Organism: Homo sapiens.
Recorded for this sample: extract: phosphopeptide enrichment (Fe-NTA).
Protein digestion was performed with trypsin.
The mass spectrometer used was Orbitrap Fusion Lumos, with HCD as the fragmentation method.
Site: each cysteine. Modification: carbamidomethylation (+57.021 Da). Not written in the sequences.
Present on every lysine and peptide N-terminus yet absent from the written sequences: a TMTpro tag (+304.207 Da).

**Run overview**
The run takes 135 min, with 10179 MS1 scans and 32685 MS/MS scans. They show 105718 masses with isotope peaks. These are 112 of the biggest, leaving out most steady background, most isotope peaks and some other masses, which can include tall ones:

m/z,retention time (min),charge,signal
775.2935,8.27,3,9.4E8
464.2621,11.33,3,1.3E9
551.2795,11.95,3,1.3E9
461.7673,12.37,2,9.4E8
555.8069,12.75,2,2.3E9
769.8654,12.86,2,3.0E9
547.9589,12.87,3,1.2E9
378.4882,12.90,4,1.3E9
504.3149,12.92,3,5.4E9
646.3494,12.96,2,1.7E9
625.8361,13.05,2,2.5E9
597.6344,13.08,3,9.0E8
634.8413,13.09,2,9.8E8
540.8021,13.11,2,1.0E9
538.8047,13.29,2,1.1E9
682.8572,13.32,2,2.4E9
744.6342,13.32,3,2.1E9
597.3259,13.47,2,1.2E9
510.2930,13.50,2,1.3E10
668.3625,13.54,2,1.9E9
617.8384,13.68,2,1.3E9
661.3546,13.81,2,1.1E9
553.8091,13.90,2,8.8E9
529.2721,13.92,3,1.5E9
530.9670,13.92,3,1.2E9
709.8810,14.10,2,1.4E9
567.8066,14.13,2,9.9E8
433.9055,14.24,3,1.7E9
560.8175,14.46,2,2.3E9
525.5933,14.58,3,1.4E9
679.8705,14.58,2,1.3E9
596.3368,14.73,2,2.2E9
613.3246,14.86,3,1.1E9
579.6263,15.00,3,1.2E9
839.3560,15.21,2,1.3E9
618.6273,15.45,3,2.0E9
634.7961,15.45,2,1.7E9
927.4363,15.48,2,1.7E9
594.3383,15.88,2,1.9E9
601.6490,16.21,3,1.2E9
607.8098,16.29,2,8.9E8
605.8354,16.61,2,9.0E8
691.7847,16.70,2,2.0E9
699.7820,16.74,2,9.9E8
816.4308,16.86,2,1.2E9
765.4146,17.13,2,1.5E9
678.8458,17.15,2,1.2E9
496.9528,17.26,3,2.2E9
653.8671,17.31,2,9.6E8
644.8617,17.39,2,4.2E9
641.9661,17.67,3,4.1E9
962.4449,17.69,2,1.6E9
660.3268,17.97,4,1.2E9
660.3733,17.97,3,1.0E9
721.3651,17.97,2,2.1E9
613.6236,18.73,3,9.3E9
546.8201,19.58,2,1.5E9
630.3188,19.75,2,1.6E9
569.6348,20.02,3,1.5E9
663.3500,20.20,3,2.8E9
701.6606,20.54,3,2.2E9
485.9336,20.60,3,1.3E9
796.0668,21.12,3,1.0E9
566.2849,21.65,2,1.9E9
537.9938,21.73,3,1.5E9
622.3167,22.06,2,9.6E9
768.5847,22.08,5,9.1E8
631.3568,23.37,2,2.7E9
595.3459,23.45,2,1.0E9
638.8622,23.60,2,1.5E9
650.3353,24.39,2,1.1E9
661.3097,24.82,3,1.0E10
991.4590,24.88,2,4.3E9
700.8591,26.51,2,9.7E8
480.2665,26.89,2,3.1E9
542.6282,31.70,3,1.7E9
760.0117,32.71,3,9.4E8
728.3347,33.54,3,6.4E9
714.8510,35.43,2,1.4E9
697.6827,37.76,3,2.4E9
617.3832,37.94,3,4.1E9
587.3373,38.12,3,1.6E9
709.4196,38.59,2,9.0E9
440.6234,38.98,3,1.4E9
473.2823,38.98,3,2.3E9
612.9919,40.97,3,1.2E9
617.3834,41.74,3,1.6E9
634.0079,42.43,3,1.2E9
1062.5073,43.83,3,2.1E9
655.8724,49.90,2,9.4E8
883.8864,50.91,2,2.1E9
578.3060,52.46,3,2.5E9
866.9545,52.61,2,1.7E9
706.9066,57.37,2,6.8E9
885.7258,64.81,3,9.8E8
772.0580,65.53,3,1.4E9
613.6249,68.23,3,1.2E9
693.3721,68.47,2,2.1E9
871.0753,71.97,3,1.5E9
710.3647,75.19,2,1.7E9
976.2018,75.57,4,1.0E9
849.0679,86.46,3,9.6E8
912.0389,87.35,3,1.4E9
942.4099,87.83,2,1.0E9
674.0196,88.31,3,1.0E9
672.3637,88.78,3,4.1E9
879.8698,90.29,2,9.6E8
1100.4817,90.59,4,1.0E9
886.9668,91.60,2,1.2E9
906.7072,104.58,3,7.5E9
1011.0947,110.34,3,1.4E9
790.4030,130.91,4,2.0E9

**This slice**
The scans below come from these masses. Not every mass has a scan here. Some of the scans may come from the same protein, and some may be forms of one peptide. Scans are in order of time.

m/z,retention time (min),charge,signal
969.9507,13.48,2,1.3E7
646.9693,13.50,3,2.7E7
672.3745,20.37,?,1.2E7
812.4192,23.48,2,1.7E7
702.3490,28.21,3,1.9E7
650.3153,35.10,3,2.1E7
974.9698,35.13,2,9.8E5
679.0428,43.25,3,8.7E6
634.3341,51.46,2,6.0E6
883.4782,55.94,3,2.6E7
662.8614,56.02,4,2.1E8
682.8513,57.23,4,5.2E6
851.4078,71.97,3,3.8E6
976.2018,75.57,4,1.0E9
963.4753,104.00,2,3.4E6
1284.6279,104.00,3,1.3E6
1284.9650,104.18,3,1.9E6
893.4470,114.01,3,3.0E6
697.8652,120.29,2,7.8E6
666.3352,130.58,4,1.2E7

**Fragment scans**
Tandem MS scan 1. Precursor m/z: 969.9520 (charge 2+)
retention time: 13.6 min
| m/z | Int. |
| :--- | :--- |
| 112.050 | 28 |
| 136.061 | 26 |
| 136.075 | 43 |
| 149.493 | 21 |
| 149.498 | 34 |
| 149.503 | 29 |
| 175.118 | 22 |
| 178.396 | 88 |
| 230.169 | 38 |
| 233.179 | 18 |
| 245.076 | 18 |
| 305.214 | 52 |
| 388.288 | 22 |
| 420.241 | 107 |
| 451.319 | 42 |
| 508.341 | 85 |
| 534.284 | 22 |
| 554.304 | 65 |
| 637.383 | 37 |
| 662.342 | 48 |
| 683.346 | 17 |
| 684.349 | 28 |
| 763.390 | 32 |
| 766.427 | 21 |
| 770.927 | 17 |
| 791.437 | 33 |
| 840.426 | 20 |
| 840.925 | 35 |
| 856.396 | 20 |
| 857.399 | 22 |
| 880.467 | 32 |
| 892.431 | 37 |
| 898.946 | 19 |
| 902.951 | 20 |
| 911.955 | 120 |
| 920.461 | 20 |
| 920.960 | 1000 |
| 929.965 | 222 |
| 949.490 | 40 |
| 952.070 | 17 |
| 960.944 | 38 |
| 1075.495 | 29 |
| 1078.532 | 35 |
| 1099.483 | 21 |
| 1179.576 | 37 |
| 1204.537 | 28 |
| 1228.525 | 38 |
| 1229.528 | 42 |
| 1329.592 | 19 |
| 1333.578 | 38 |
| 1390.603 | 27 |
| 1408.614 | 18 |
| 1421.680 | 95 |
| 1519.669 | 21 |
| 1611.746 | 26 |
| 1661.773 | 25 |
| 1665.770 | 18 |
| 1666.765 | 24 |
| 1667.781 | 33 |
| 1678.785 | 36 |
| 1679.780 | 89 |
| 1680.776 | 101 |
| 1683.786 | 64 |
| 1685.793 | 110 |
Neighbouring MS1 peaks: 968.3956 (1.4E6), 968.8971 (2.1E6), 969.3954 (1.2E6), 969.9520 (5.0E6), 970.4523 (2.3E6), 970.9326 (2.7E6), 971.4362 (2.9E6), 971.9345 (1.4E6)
Peptide: DGGQTES[+79.9663]NEEGK, 99%
Protein: Ubiquitin-associated protein 2-like (UBAP2L, Q14157)
Ion assignments:
mz,ion
305.214,tag ion
420.241,b1
451.319,y1
508.341,y2
534.284,b3
637.383,y3
662.342,b4
763.390,b5
766.427,y4
880.467,y5
892.431,b6
920.960,precursor-H3PO4^2
949.490,y6-H3PO4
960.944,precursor-H2O^2
1075.495,b8-H3PO4
1078.532,y7-H3PO4
1179.576,y8-H3PO4
1204.537,b9-H3PO4
1333.578,b10-H3PO4
1390.603,b11-H3PO4
1421.680,y11-H3PO4
1519.669,y11

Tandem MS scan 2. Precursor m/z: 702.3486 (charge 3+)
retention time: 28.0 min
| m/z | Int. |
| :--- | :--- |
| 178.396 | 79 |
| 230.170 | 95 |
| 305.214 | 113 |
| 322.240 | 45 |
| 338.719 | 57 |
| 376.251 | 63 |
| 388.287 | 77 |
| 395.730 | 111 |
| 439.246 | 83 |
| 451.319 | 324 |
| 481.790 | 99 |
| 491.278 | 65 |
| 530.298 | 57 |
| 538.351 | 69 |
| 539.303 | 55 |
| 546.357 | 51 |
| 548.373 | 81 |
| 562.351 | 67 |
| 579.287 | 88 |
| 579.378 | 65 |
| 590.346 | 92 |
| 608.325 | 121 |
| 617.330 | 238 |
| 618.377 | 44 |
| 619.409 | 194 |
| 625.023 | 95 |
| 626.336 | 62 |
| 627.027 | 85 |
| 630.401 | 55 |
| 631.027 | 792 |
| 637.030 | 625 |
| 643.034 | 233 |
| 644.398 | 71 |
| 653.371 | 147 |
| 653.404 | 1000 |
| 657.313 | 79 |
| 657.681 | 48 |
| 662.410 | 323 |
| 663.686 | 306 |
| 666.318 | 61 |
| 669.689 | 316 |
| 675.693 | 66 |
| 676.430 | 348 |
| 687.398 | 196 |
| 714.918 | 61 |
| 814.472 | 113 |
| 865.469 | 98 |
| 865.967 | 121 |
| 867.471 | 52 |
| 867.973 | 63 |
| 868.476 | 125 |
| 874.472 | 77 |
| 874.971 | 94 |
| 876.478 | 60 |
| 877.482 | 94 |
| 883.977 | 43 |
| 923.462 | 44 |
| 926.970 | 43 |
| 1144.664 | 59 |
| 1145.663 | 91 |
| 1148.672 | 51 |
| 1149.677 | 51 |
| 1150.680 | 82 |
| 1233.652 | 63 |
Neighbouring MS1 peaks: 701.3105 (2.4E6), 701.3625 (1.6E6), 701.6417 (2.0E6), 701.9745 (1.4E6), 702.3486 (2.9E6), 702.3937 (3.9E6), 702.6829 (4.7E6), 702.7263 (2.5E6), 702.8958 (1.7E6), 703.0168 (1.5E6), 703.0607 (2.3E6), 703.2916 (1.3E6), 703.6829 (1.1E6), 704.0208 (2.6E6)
Peptide: RYPS[+79.9663]SISSS[+79.9663]PQK, 50%; or RYPS[+79.9663]SIS[+79.9663]SSPQK, 20%; or RYPS[+79.9663]SISS[+79.9663]SPQK, 10%; or RYPSS[+79.9663]ISSS[+79.9663]PQK, 10%
Too few site-determining ions to place the modification firmly.
Protein: Ubiquitin-associated protein 2-like (UBAP2L, Q14157)
Ion assignments, assuming the first:
mz,ion
305.214,tag ion
338.719,y3^2
395.730,b4-H3PO4^2
439.246,b5-H3PO4^2
451.319,y1
539.303,b7-H3PO4^2
562.351,y2-NH3
579.287,b7-H2O^2
579.378,y2
666.318,b9-H3PO4^2
669.689,precursor-H3PO4^3
676.430,y3
877.482,b5-H3PO4

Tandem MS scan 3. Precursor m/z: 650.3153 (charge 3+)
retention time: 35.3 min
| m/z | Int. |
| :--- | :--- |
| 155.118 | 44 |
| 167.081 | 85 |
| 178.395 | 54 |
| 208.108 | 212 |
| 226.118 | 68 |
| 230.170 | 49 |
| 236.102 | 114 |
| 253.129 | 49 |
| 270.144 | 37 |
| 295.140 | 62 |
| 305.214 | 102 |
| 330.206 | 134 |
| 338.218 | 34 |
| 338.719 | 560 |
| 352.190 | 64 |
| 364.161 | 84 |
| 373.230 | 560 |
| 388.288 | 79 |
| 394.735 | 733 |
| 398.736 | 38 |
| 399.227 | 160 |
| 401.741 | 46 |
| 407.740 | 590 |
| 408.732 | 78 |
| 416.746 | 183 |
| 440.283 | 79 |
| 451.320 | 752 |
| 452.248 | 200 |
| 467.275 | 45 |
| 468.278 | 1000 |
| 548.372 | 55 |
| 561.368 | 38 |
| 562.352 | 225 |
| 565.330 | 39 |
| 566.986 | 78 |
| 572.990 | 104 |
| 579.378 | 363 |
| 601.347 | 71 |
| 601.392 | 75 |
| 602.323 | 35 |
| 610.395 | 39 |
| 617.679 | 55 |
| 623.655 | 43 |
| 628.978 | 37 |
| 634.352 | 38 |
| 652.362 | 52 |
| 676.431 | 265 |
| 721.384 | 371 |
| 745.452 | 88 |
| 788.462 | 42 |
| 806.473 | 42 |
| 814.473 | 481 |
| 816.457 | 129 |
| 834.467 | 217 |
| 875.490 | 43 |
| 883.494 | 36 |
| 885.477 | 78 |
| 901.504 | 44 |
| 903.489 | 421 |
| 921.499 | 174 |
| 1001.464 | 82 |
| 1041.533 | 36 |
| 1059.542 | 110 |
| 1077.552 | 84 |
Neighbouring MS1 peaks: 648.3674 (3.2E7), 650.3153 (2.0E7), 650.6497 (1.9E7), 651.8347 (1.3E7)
Peptide: YPSS[+79.9663]ISSS[+79.9663]PQK, 90%
Protein: Ubiquitin-associated protein 2-like (UBAP2L, Q14157)
Ion assignments:
mz,ion
226.118,internal PQ
305.214,tag ion
330.206,y3-NH3^2
338.719,y3^2
373.230,y4-H3PO4^2
416.746,y5-H3PO4^2
440.283,a1
451.320,y1
468.278,b1
561.368,y2-H2O
562.352,y2-NH3
565.330,b2
579.378,y2
634.352,b3-H2O
652.362,b3
676.431,y3
721.384,b4-H3PO4
745.452,y4-H3PO4
834.467,b5-H3PO4
921.499,b6-H3PO4
1001.464,b6-H2O

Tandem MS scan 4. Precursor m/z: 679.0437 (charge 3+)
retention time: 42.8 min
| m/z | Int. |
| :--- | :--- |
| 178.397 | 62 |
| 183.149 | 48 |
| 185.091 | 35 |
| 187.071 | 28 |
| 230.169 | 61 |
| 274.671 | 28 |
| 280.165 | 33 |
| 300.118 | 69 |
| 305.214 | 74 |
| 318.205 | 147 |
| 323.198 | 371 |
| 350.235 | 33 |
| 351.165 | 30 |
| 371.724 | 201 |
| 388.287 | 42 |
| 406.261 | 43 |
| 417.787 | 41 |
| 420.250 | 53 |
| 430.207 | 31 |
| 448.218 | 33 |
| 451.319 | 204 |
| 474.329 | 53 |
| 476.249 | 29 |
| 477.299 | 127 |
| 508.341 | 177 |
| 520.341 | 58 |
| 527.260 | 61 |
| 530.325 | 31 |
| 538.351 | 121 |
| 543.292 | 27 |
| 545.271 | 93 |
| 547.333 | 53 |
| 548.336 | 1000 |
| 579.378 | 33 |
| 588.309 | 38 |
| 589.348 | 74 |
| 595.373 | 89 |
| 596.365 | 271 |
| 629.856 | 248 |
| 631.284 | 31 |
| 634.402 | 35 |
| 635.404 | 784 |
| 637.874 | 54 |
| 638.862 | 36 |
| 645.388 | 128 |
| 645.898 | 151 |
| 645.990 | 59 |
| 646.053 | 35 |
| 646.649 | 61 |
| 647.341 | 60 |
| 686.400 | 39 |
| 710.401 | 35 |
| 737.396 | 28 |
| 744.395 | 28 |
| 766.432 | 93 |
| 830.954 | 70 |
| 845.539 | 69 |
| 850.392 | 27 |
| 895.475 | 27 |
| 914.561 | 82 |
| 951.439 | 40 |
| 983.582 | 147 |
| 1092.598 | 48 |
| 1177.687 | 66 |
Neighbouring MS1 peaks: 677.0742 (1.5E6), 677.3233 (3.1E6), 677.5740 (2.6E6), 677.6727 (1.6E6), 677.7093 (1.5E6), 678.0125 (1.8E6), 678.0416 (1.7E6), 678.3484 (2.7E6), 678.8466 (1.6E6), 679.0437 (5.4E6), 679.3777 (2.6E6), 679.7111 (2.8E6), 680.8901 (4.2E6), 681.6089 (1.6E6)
Peptide: TAAPPPPSS[+79.9663]PLPSK, 90%; or TAAPPPPS[+79.9663]SPLPSK, 5%
Too few site-determining ions to place the modification firmly.
Protein: Ubiquitin-associated protein 2-like (UBAP2L, Q14157)
Ion assignments, assuming the first:
mz,ion
185.091,internal PS
305.214,tag ion
318.205,y3^2
406.261,b1
451.319,y1
476.249,internal PPPPS
477.299,b2
520.341,a3
530.325,b3-H2O
538.351,y2
548.336,b3
635.404,y3
645.388,b4
647.341,y9^2
744.395,y11^2
845.539,y5
914.561,y6-H3PO4
1092.598,b9-H3PO4

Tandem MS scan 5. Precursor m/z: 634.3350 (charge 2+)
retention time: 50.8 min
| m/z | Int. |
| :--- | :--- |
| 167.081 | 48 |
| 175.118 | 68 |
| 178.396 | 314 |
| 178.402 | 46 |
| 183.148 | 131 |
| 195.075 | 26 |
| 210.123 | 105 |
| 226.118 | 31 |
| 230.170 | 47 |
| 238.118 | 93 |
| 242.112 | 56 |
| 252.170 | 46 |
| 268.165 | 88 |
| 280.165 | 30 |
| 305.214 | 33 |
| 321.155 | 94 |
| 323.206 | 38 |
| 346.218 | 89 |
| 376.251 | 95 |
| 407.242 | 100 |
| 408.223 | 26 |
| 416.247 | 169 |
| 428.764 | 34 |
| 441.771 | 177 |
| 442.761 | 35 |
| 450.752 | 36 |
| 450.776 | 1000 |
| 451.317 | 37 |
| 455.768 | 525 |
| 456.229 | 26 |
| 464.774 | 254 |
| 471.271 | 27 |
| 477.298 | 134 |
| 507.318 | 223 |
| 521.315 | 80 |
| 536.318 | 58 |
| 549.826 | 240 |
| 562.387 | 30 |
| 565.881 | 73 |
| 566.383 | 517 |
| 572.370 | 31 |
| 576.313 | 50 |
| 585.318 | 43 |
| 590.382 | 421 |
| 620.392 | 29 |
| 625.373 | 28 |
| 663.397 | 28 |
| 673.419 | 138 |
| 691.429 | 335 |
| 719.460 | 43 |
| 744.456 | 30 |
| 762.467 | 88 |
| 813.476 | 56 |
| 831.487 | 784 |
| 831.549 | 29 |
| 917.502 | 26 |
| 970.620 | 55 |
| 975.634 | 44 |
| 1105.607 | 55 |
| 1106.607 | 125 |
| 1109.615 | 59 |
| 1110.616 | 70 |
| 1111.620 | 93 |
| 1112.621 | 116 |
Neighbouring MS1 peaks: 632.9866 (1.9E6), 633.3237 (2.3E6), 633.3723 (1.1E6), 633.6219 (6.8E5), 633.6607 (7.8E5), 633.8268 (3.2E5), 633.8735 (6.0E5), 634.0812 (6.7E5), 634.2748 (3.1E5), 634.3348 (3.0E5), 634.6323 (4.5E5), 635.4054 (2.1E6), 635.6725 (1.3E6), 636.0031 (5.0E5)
Peptide: unidentified

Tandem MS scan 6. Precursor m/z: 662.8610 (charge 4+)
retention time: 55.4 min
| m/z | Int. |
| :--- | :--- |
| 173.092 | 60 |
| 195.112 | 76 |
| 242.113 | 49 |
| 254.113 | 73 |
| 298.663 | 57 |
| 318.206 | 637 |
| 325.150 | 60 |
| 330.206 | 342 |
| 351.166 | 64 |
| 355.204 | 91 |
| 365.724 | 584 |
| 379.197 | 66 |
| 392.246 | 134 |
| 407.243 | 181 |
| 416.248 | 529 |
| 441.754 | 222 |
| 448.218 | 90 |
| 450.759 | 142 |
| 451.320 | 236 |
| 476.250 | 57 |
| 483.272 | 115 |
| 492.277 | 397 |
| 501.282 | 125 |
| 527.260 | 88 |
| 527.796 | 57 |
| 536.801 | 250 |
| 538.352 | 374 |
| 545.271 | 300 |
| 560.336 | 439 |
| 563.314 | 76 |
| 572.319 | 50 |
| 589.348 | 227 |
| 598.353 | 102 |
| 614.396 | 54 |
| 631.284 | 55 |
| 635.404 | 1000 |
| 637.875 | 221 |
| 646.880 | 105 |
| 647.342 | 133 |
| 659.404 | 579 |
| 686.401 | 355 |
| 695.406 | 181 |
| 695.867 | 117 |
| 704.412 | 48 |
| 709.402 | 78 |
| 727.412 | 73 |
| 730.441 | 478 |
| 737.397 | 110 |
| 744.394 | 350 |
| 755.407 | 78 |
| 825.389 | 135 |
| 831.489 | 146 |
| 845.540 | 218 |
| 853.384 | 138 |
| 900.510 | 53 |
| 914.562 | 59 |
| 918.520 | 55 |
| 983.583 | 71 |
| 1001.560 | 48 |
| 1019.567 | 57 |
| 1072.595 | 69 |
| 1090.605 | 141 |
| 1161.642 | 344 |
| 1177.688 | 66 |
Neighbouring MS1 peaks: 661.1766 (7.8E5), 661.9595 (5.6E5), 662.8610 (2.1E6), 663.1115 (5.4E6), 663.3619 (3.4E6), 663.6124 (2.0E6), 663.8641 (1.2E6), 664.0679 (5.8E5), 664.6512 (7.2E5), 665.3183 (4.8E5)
Compared with scan 4, this peptide measures about 613.31 Da heavier. Shared peaks include scan 4's y1, y2, y3, y3^2, y5, y9^2 and y11^2. Moved by the same mass: scan 4's b1 to 1019.567 (b8 here), b2 to 1090.605 (b9 here), b3 to 1161.642 (b10 here).
Peptide: SPAVATSTAAPPPPSS[+79.9663]PLPSK, 90%; or SPAVATSTAAPPPPS[+79.9663]SPLPSK, 10%
Too few site-determining ions to place the modification firmly.
Protein: Ubiquitin-associated protein 2-like (UBAP2L, Q14157)
Ion assignments, assuming the first:
mz,ion
173.092,internal AT
195.112,internal PP
318.206,y3^2
379.197,internal PPPS
392.246,b1
451.320,y1
476.250,internal PPPPS
538.352,y2
560.336,b3
598.353,y9-H3PO4^2
635.404,y3
646.880,y10-H3PO4^2
647.342,y9^2
659.404,b4
695.406,y11-H3PO4^2
695.867,y10^2
730.441,b5
744.394,y11^2
831.489,b6
845.540,y5
900.510,b7-H2O
914.562,y6-H3PO4
918.520,b7
1001.560,b8-H2O
1019.567,b8
1072.595,b9-H2O
1090.605,b9
1161.642,b10

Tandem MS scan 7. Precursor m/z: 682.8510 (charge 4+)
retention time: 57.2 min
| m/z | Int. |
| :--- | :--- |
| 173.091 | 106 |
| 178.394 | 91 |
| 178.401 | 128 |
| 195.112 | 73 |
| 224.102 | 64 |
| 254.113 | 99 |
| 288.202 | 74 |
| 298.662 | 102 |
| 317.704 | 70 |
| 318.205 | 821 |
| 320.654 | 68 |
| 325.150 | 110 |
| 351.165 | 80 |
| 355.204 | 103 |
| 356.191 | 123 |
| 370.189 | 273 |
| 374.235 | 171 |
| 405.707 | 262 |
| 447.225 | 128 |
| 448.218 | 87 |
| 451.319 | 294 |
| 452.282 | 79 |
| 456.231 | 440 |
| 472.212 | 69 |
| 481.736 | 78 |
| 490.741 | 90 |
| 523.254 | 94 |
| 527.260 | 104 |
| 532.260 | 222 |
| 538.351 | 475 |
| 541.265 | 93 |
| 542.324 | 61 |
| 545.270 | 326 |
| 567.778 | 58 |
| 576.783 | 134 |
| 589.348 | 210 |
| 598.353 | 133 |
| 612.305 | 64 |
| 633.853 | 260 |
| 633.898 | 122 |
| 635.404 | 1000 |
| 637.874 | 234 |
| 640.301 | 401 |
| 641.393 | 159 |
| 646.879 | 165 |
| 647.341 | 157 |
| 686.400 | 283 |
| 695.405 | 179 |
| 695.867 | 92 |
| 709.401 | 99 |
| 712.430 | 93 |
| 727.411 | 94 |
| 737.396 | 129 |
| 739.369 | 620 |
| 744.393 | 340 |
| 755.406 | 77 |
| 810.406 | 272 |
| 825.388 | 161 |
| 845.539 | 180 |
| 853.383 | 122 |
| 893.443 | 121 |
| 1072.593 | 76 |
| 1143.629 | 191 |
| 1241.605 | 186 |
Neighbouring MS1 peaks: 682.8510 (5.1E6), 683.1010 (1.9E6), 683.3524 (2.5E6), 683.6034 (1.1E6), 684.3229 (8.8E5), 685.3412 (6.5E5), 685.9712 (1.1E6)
Compared with scan 6, this peptide measures about 79.96 Da heavier. Shared peaks include scan 6's y1, y2, y3, y3^2, y5, y9^2, y10^2 and y11^2. Shifted by that mass: that scan's b1 to 472.212, b3 to 640.301, b4 to 739.369, b5 to 810.406, b10 to 1241.605.
Peptide: S[+79.9663]PAVATSTAAPPPPSS[+79.9663]PLPSK, 75%; or S[+79.9663]PAVATSTAAPPPPS[+79.9663]SPLPSK, 25%
Too few site-determining ions to place the modification firmly.
Protein: Ubiquitin-associated protein 2-like (UBAP2L, Q14157)
Ion assignments, assuming the first:
mz,ion
173.091,internal AT
195.112,internal PP
318.205,y3^2
451.319,y1
472.212,b1
538.351,y2
541.265,a2
542.324,b3-H3PO4
598.353,y9-H3PO4^2
612.305,a3
635.404,y3
640.301,b3
641.393,b4-H3PO4
646.879,y10-H3PO4^2
647.341,y9^2
695.405,y11-H3PO4^2
695.867,y10^2
712.430,b5-H3PO4
739.369,b4
744.393,y11^2
810.406,b5
845.539,y5
893.443,b6-H2O
1072.593,b9-H3PO4
1143.629,b10-H3PO4
1241.605,b10

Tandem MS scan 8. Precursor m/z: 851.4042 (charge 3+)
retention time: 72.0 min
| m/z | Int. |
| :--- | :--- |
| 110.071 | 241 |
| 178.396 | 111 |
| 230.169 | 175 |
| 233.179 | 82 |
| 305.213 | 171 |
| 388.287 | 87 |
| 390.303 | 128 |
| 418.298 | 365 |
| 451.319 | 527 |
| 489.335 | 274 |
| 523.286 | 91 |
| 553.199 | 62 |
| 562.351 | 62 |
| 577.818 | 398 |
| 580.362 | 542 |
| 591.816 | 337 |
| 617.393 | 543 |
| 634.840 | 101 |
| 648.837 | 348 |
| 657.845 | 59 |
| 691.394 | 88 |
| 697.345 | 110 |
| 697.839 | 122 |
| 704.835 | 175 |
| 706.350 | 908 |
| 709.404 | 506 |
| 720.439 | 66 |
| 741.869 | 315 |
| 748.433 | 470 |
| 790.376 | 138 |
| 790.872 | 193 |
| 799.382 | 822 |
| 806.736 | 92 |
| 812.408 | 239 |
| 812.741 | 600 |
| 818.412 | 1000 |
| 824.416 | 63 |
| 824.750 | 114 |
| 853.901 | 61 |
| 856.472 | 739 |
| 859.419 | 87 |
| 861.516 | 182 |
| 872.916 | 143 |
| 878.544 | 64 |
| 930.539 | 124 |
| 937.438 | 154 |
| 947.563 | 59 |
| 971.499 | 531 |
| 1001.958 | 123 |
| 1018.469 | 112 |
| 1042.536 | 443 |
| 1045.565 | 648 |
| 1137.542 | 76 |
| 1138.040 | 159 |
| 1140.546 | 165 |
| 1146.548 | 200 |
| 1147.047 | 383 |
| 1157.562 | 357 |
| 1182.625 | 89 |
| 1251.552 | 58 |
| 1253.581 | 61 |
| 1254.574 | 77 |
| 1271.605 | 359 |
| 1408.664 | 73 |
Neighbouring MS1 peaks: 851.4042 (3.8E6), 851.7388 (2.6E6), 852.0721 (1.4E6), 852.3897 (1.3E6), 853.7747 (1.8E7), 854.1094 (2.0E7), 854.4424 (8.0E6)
Peptide: LAQMIS[+79.9663]DHNDADFEEK at M+1, 99%
Protein: Ubiquitin-associated protein 2-like (UBAP2L, Q14157)
Ion assignments:
mz,ion
110.071,H immonium
305.213,tag ion
390.303,a1
418.298,b1
451.319,y1
489.335,b2
562.351,y2-H2O
580.362,y2
591.816,b8-H3PO4^2
617.393,b3
648.837,b9-H3PO4^2
691.394,y3-H2O
704.835,y9^2
706.350,b10-H3PO4^2
709.404,y3
720.439,a4
741.869,b11-H3PO4^2
748.433,b4
799.382,b12-H3PO4^2
818.412,precursor-H3PO4^3
856.472,y4
861.516,b5
872.916,b13-H3PO4^2
930.539,b6-H3PO4
937.438,b14-H3PO4^2
971.499,y5
1001.958,b15-H3PO4^2
1018.469,y15-H3PO4^2
1042.536,y6
1045.565,b7-H3PO4
1140.546,y7-NH3
1157.562,y7
1182.625,b8-H3PO4
1254.574,y8-NH3
1271.605,y8
1408.664,y9

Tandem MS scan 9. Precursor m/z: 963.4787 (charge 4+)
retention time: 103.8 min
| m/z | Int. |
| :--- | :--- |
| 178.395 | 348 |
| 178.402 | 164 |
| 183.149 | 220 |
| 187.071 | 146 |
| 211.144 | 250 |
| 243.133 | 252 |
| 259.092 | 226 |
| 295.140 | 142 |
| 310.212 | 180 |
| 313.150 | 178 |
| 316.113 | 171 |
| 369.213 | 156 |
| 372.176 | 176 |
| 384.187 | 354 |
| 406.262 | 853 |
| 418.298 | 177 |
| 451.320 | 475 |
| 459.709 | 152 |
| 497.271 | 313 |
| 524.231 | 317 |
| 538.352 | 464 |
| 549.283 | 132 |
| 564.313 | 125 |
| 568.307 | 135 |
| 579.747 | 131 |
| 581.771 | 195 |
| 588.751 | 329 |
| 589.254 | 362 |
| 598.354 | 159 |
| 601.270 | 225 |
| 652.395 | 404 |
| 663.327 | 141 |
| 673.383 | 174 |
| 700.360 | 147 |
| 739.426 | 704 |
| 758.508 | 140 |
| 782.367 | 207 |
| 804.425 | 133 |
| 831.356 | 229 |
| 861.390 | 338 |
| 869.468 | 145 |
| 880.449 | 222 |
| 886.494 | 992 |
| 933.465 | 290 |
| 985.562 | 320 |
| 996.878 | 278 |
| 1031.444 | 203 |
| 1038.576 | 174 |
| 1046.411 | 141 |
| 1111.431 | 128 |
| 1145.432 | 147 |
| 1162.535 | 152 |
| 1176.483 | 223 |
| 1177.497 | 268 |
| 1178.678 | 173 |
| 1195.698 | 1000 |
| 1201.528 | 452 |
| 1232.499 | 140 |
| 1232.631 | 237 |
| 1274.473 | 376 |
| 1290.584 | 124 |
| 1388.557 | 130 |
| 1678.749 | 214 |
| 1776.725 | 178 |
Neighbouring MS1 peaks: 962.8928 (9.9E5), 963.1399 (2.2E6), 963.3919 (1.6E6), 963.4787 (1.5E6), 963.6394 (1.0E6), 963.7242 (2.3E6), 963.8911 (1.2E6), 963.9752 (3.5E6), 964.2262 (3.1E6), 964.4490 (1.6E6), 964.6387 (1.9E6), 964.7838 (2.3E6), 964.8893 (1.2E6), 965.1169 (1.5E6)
Peptide: TPS[+79.9663]TMENDSSNLDPSQAPSLAQPLVFSNSK, 60%; or TPST[+79.9663]MENDSSNLDPSQAPSLAQPLVFSNSK, 25%
Too few site-determining ions to place the modification firmly.
Protein: Ubiquitin-associated protein 2-like (UBAP2L, Q14157)
Ion assignments, assuming the first:
mz,ion
183.149,internal PL-CO
211.144,internal PL
295.140,internal PSQ-H2O
310.212,internal PLV
313.150,internal PSQ
369.213,internal APSL
384.187,internal PSQA
406.262,b1
451.320,y1
497.271,internal PSLAQ
538.352,y2
598.354,y8^2
652.395,y3
673.383,b4-H3PO4
739.426,y4
804.425,b5-H3PO4
869.468,y5-NH3
886.494,y5
933.465,b6-H3PO4
985.562,y6
1031.444,b6
1162.535,b8-H3PO4
1178.678,y8-NH3
1195.698,y8
1678.749,b13-H3PO4
1776.725,b13

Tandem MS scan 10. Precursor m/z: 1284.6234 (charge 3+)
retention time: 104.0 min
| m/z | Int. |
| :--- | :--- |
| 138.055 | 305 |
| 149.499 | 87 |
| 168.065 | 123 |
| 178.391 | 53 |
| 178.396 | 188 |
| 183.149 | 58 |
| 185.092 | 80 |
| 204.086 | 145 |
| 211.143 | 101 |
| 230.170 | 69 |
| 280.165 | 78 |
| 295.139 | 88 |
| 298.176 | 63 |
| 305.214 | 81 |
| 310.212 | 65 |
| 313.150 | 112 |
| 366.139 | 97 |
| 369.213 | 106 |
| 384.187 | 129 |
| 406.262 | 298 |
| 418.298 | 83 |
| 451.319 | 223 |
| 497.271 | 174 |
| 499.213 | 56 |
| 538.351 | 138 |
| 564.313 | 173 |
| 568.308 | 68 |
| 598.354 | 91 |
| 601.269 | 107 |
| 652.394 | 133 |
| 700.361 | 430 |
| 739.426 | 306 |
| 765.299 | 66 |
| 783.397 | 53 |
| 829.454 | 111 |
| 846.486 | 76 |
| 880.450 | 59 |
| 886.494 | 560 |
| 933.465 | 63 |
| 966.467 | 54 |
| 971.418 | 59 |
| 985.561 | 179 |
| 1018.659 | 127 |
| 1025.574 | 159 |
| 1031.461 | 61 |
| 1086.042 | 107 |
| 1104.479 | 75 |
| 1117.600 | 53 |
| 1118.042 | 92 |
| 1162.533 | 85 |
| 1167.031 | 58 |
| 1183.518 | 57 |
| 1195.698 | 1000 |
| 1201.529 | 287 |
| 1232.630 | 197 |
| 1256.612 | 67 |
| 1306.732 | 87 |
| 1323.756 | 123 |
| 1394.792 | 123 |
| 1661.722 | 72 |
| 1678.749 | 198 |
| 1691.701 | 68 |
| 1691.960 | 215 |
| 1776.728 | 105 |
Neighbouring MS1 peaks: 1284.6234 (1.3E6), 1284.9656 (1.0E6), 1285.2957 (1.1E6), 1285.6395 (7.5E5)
Peptide: TPS[+79.9663]TMENDSSNLDPSQAPSLAQPLVFSNSK at M+1, 40%; or TPST[+79.9663]MENDSSNLDPSQAPSLAQPLVFSNSK at M+1, 25%; or TPS[+79.9663]TMENDSSNLDPSQ[+0.9840]APSLAQPLVFSNSK, 20%
Protein: Ubiquitin-associated protein 2-like (UBAP2L, Q14157)
Ion assignments, assuming the first:
mz,ion
183.149,internal PL-CO
185.092,internal PS
211.143,internal PL
280.165,internal PSL-H2O
295.139,internal PSQ-H2O
298.176,internal PSL
305.214,tag ion
310.212,internal PLV
313.150,internal PSQ
369.213,internal APSL
384.187,internal PSQA
406.262,b1
451.319,y1
497.271,internal PSLAQ
538.351,y2
598.354,y8^2
652.394,y3
739.426,y4
846.486,y13^2
886.494,y5
933.465,b6-H3PO4
985.561,y6
1162.533,b8-H3PO4
1195.698,y8
1306.732,y9-NH3
1323.756,y9
1394.792,y10
1678.749,b13-H3PO4
1691.960,y13
1776.728,b13

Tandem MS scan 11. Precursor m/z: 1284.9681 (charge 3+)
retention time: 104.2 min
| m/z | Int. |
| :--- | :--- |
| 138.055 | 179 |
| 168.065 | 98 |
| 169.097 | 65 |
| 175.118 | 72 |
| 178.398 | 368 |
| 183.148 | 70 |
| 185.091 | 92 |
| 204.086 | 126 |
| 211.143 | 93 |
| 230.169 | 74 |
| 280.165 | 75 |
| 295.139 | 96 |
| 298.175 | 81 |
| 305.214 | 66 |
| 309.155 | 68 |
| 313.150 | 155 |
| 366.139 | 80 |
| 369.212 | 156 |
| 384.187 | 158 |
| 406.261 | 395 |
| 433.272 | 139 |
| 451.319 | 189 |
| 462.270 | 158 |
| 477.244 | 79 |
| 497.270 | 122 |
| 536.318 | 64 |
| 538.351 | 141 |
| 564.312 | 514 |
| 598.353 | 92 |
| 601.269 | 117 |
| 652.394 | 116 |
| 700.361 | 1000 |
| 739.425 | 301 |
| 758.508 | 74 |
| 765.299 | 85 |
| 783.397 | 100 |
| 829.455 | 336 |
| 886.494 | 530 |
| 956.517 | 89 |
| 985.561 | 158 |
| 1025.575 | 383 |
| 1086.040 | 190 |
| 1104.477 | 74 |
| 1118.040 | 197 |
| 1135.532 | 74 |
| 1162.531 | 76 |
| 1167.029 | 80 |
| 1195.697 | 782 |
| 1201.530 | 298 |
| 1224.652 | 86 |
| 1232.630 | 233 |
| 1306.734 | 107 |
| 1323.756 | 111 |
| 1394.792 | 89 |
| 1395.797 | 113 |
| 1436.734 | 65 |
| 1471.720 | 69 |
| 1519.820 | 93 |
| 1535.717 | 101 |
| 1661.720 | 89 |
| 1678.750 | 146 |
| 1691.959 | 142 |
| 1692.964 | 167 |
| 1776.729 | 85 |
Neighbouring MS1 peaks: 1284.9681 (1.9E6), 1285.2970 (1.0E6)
Peptide: TPS[+79.9663]TMENDSSNLDPSQAPSLAQPLVFSNSK at M+2, 35%; or TPST[+79.9663]MENDSSNLDPSQAPSLAQPLVFSNSK at M+2, 35%; or TPSTMENDS[+79.9663]SNLDPSQAPSLAQPLVFSNSK at M+2, 10%; or TPSTMENDSS[+79.9663]NLDPSQAPSLAQPLVFSNSK at M+2, 5%
Too few site-determining ions to place the modification firmly.
Protein: Ubiquitin-associated protein 2-like (UBAP2L, Q14157)
Ion assignments, assuming the first:
mz,ion
280.165,internal PSL-H2O
295.139,internal PSQ-H2O
298.175,internal PSL
305.214,tag ion
313.150,internal PSQ
369.212,internal APSL
384.187,internal PSQA
406.261,b1
451.319,y1
497.270,internal PSLAQ
538.351,y2
598.353,y8^2
652.394,y3
739.425,y4
886.494,y5
985.561,y6
1162.531,b8-H3PO4
1195.697,y8
1306.734,y9-NH3
1323.756,y9
1394.792,y10
1395.797,y10 iso1
1678.750,b13-H3PO4
1691.959,y13
1692.964,y13 iso1
1776.729,b13

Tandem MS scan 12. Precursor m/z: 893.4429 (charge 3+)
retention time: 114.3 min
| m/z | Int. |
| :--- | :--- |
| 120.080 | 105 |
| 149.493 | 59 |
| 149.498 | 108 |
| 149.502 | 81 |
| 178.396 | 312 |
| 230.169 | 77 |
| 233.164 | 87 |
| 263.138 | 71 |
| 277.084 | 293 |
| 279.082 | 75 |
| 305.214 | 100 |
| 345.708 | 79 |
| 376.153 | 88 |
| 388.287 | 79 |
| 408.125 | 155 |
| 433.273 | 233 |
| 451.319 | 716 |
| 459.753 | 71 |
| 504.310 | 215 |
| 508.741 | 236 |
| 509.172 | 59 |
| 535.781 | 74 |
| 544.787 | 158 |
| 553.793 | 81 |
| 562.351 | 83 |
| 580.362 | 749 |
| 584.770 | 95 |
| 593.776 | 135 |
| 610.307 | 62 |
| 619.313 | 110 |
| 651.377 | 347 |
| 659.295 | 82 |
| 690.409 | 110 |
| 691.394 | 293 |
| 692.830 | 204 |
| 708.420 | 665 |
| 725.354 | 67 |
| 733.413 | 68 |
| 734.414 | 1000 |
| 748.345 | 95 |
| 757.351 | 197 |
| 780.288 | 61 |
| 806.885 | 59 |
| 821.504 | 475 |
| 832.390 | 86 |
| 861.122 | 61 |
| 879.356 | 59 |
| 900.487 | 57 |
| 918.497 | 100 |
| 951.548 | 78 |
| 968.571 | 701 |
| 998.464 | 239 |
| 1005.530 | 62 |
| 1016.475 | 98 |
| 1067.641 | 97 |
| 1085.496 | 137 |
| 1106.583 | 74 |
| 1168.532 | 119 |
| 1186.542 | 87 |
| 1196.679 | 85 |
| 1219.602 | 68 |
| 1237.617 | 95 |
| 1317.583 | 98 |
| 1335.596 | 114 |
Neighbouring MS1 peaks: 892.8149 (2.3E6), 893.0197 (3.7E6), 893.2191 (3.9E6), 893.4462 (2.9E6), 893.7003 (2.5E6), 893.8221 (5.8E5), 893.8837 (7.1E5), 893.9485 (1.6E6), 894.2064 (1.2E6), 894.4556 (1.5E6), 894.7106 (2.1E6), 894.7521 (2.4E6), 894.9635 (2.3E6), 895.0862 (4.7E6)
Peptide: QAFT[+79.9663]PSSTMM[+15.9949]EVFLQEK, 99%
Protein: Ubiquitin-associated protein 2-like (UBAP2L, Q14157)
Ion assignments:
mz,ion
120.080,F immonium
277.084,internal M[+15.9949]E
279.082,internal MM[+15.9949]
305.214,tag ion
345.708,y3-H2O^2
376.153,internal M[+15.9949]EV
408.125,internal MM[+15.9949]E
433.273,b1
451.319,y1
504.310,b2
509.172,internal TMM[+15.9949]E
562.351,y2-H2O
580.362,y2
651.377,b3
690.409,y3-H2O
691.394,y3-NH3
708.420,y3
734.414,b4-H3PO4
821.504,y4
832.390,b4
918.497,b6-H3PO4
951.548,y5-NH3
968.571,y5
998.464,b6-H2O
1005.530,b7-H3PO4
1016.475,b6
1067.641,y6
1085.496,b7-H2O
1106.583,b8-H3PO4
1186.542,b8-H2O
1196.679,y7
1237.617,b9-H3PO4
1317.583,b9-H2O
1335.596,b9

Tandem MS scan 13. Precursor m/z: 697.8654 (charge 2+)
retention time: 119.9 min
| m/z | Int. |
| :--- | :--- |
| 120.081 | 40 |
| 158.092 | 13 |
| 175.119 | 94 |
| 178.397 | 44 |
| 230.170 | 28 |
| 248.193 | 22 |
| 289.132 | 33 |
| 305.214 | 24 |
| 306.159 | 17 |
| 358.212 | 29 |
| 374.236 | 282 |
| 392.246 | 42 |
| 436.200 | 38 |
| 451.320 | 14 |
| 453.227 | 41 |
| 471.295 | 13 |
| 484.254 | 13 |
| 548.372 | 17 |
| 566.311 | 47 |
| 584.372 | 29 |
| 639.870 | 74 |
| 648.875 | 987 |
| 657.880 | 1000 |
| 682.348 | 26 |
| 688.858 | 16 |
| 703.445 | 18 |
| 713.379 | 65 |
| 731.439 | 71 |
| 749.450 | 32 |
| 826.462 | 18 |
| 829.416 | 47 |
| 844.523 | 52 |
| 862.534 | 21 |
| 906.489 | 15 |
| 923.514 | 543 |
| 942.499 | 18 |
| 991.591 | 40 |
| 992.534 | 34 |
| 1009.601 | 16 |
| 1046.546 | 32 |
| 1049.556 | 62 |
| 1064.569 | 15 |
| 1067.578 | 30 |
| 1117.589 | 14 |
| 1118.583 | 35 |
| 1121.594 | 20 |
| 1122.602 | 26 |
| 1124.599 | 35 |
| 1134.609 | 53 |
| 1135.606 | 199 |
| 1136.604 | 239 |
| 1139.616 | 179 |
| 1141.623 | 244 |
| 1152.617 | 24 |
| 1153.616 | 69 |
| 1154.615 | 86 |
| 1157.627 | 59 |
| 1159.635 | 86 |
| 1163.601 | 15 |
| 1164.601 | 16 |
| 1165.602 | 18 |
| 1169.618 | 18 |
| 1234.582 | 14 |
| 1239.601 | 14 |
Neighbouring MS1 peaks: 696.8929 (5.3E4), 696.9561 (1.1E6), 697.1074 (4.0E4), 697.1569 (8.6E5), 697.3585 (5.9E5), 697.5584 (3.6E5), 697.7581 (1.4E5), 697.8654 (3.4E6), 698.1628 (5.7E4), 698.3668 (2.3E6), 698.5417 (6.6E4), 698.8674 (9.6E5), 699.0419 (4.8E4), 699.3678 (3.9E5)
Peptide: S[+79.9663]PLFIFMR, 99%
Protein: Bcl-2-like protein 11 (BCL2L11, O43521)
Ion assignments:
mz,ion
120.081,F immonium
158.092,y1-NH3
175.119,y1
289.132,y2-NH3
305.214,tag ion
306.159,y2
358.212,internal PLF
436.200,y3-NH3
453.227,y3
471.295,internal PLFI
566.311,y4
584.372,b3-H3PO4
648.875,precursor-H3PO4^2
682.348,b3
688.858,precursor-H2O^2
713.379,y5
731.439,b4-H3PO4
826.462,y6
829.416,b4
844.523,b5-H3PO4
906.489,y7-NH3
923.514,y7
942.499,b5
991.591,b6-H3PO4

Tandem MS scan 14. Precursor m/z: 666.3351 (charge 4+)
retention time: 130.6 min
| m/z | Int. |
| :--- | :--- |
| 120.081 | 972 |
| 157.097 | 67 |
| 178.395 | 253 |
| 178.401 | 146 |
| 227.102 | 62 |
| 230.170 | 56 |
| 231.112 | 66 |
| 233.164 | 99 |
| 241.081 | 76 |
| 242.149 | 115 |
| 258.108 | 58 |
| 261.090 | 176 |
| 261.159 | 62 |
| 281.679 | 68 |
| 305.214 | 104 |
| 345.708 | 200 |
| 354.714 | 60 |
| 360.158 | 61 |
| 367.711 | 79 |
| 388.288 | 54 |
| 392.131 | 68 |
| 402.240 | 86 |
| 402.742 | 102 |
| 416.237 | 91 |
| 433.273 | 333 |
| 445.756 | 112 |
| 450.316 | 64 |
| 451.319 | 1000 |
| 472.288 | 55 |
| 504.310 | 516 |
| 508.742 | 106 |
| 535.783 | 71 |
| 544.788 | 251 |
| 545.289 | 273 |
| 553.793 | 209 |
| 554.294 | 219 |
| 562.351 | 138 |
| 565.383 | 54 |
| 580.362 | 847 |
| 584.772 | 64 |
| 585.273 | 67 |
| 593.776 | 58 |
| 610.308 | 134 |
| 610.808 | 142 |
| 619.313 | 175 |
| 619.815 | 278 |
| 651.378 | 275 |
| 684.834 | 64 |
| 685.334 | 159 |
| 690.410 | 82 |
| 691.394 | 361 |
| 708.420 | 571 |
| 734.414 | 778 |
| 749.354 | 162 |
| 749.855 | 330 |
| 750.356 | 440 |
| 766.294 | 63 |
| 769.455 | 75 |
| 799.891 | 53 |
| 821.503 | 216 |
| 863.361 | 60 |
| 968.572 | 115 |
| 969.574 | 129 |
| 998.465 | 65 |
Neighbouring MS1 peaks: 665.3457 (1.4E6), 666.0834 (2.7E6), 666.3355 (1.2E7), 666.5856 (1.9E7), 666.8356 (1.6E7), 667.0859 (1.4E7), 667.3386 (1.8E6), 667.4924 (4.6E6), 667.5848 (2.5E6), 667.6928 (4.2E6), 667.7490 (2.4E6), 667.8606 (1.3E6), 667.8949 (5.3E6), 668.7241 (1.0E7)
Against scan 12, this peptide measures about 16.00 Da lighter. Shared peaks include that scan's b1, b2, b3, y1, y2, y3, y4 and y5.
Peptide: QAFT[+79.9663]PSSTMMEVFLQEK, 99%
Protein: Ubiquitin-associated protein 2-like (UBAP2L, Q14157)
Ion assignments:
mz,ion
120.081,F immonium
233.164,internal FL-CO
242.149,internal LQ
258.108,internal QE
261.090,internal ME
261.159,internal FL
281.679,y2-H2O^2
305.214,tag ion
345.708,y3-H2O^2
354.714,y3^2
360.158,internal MEV
392.131,internal MME
402.742,y4-NH3^2
433.273,b1
451.319,y1
504.310,b2
562.351,y2-H2O
580.362,y2
651.378,b3
690.410,y3-H2O
691.394,y3-NH3
708.420,y3
734.414,b4-H3PO4
821.503,y4
968.572,y5
969.574,y5 iso1
998.465,b6-H2O

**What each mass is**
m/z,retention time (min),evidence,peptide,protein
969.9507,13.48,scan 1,DGGQTES[+79.9663]NEEGK,UBAP2L
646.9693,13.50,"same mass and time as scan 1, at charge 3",DGGQTES[+79.9663]NEEGK,UBAP2L
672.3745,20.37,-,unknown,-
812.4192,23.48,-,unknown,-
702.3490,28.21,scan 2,RYPS[+79.9663]SISSS[+79.9663]PQK (site uncertain),UBAP2L
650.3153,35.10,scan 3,YPSS[+79.9663]ISSS[+79.9663]PQK,UBAP2L
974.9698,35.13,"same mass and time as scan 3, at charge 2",YPSS[+79.9663]ISSS[+79.9663]PQK,UBAP2L
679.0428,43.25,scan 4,TAAPPPPSS[+79.9663]PLPSK (site uncertain),UBAP2L
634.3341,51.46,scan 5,unknown,-
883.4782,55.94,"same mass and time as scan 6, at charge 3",SPAVATSTAAPPPPSS[+79.9663]PLPSK (site uncertain),UBAP2L
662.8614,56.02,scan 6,SPAVATSTAAPPPPSS[+79.9663]PLPSK (site uncertain),UBAP2L
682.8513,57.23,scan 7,S[+79.9663]PAVATSTAAPPPPSS[+79.9663]PLPSK (site uncertain),UBAP2L
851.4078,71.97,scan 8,LAQMIS[+79.9663]DHNDADFEEK at M+1,UBAP2L
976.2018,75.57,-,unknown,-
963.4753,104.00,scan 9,TPS[+79.9663]TMENDSSNLDPSQAPSLAQPLVFSNSK (site uncertain),UBAP2L
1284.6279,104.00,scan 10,TPS[+79.9663]TMENDSSNLDPSQAPSLAQPLVFSNSK at M+1 (modification uncertain),UBAP2L
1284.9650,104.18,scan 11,TPS[+79.9663]TMENDSSNLDPSQAPSLAQPLVFSNSK at M+2 (site uncertain),UBAP2L
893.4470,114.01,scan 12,QAFT[+79.9663]PSSTMM[+15.9949]EVFLQEK,UBAP2L
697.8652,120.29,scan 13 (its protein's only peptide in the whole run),S[+79.9663]PLFIFMR,BCL2L11 (rests on one peptide)
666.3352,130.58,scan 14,QAFT[+79.9663]PSSTMMEVFLQEK,UBAP2L

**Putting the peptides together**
- Scans 1, 2, 3, 4, 6, 7, 8, 9, 10, 11, 12 and 14: 8 peptides of Ubiquitin-associated protein 2-like (UBAP2L, Q14157). These scans cover residues 38-53, 110-121, 291-320, 422-459 and 601-612 of its 1087 residues.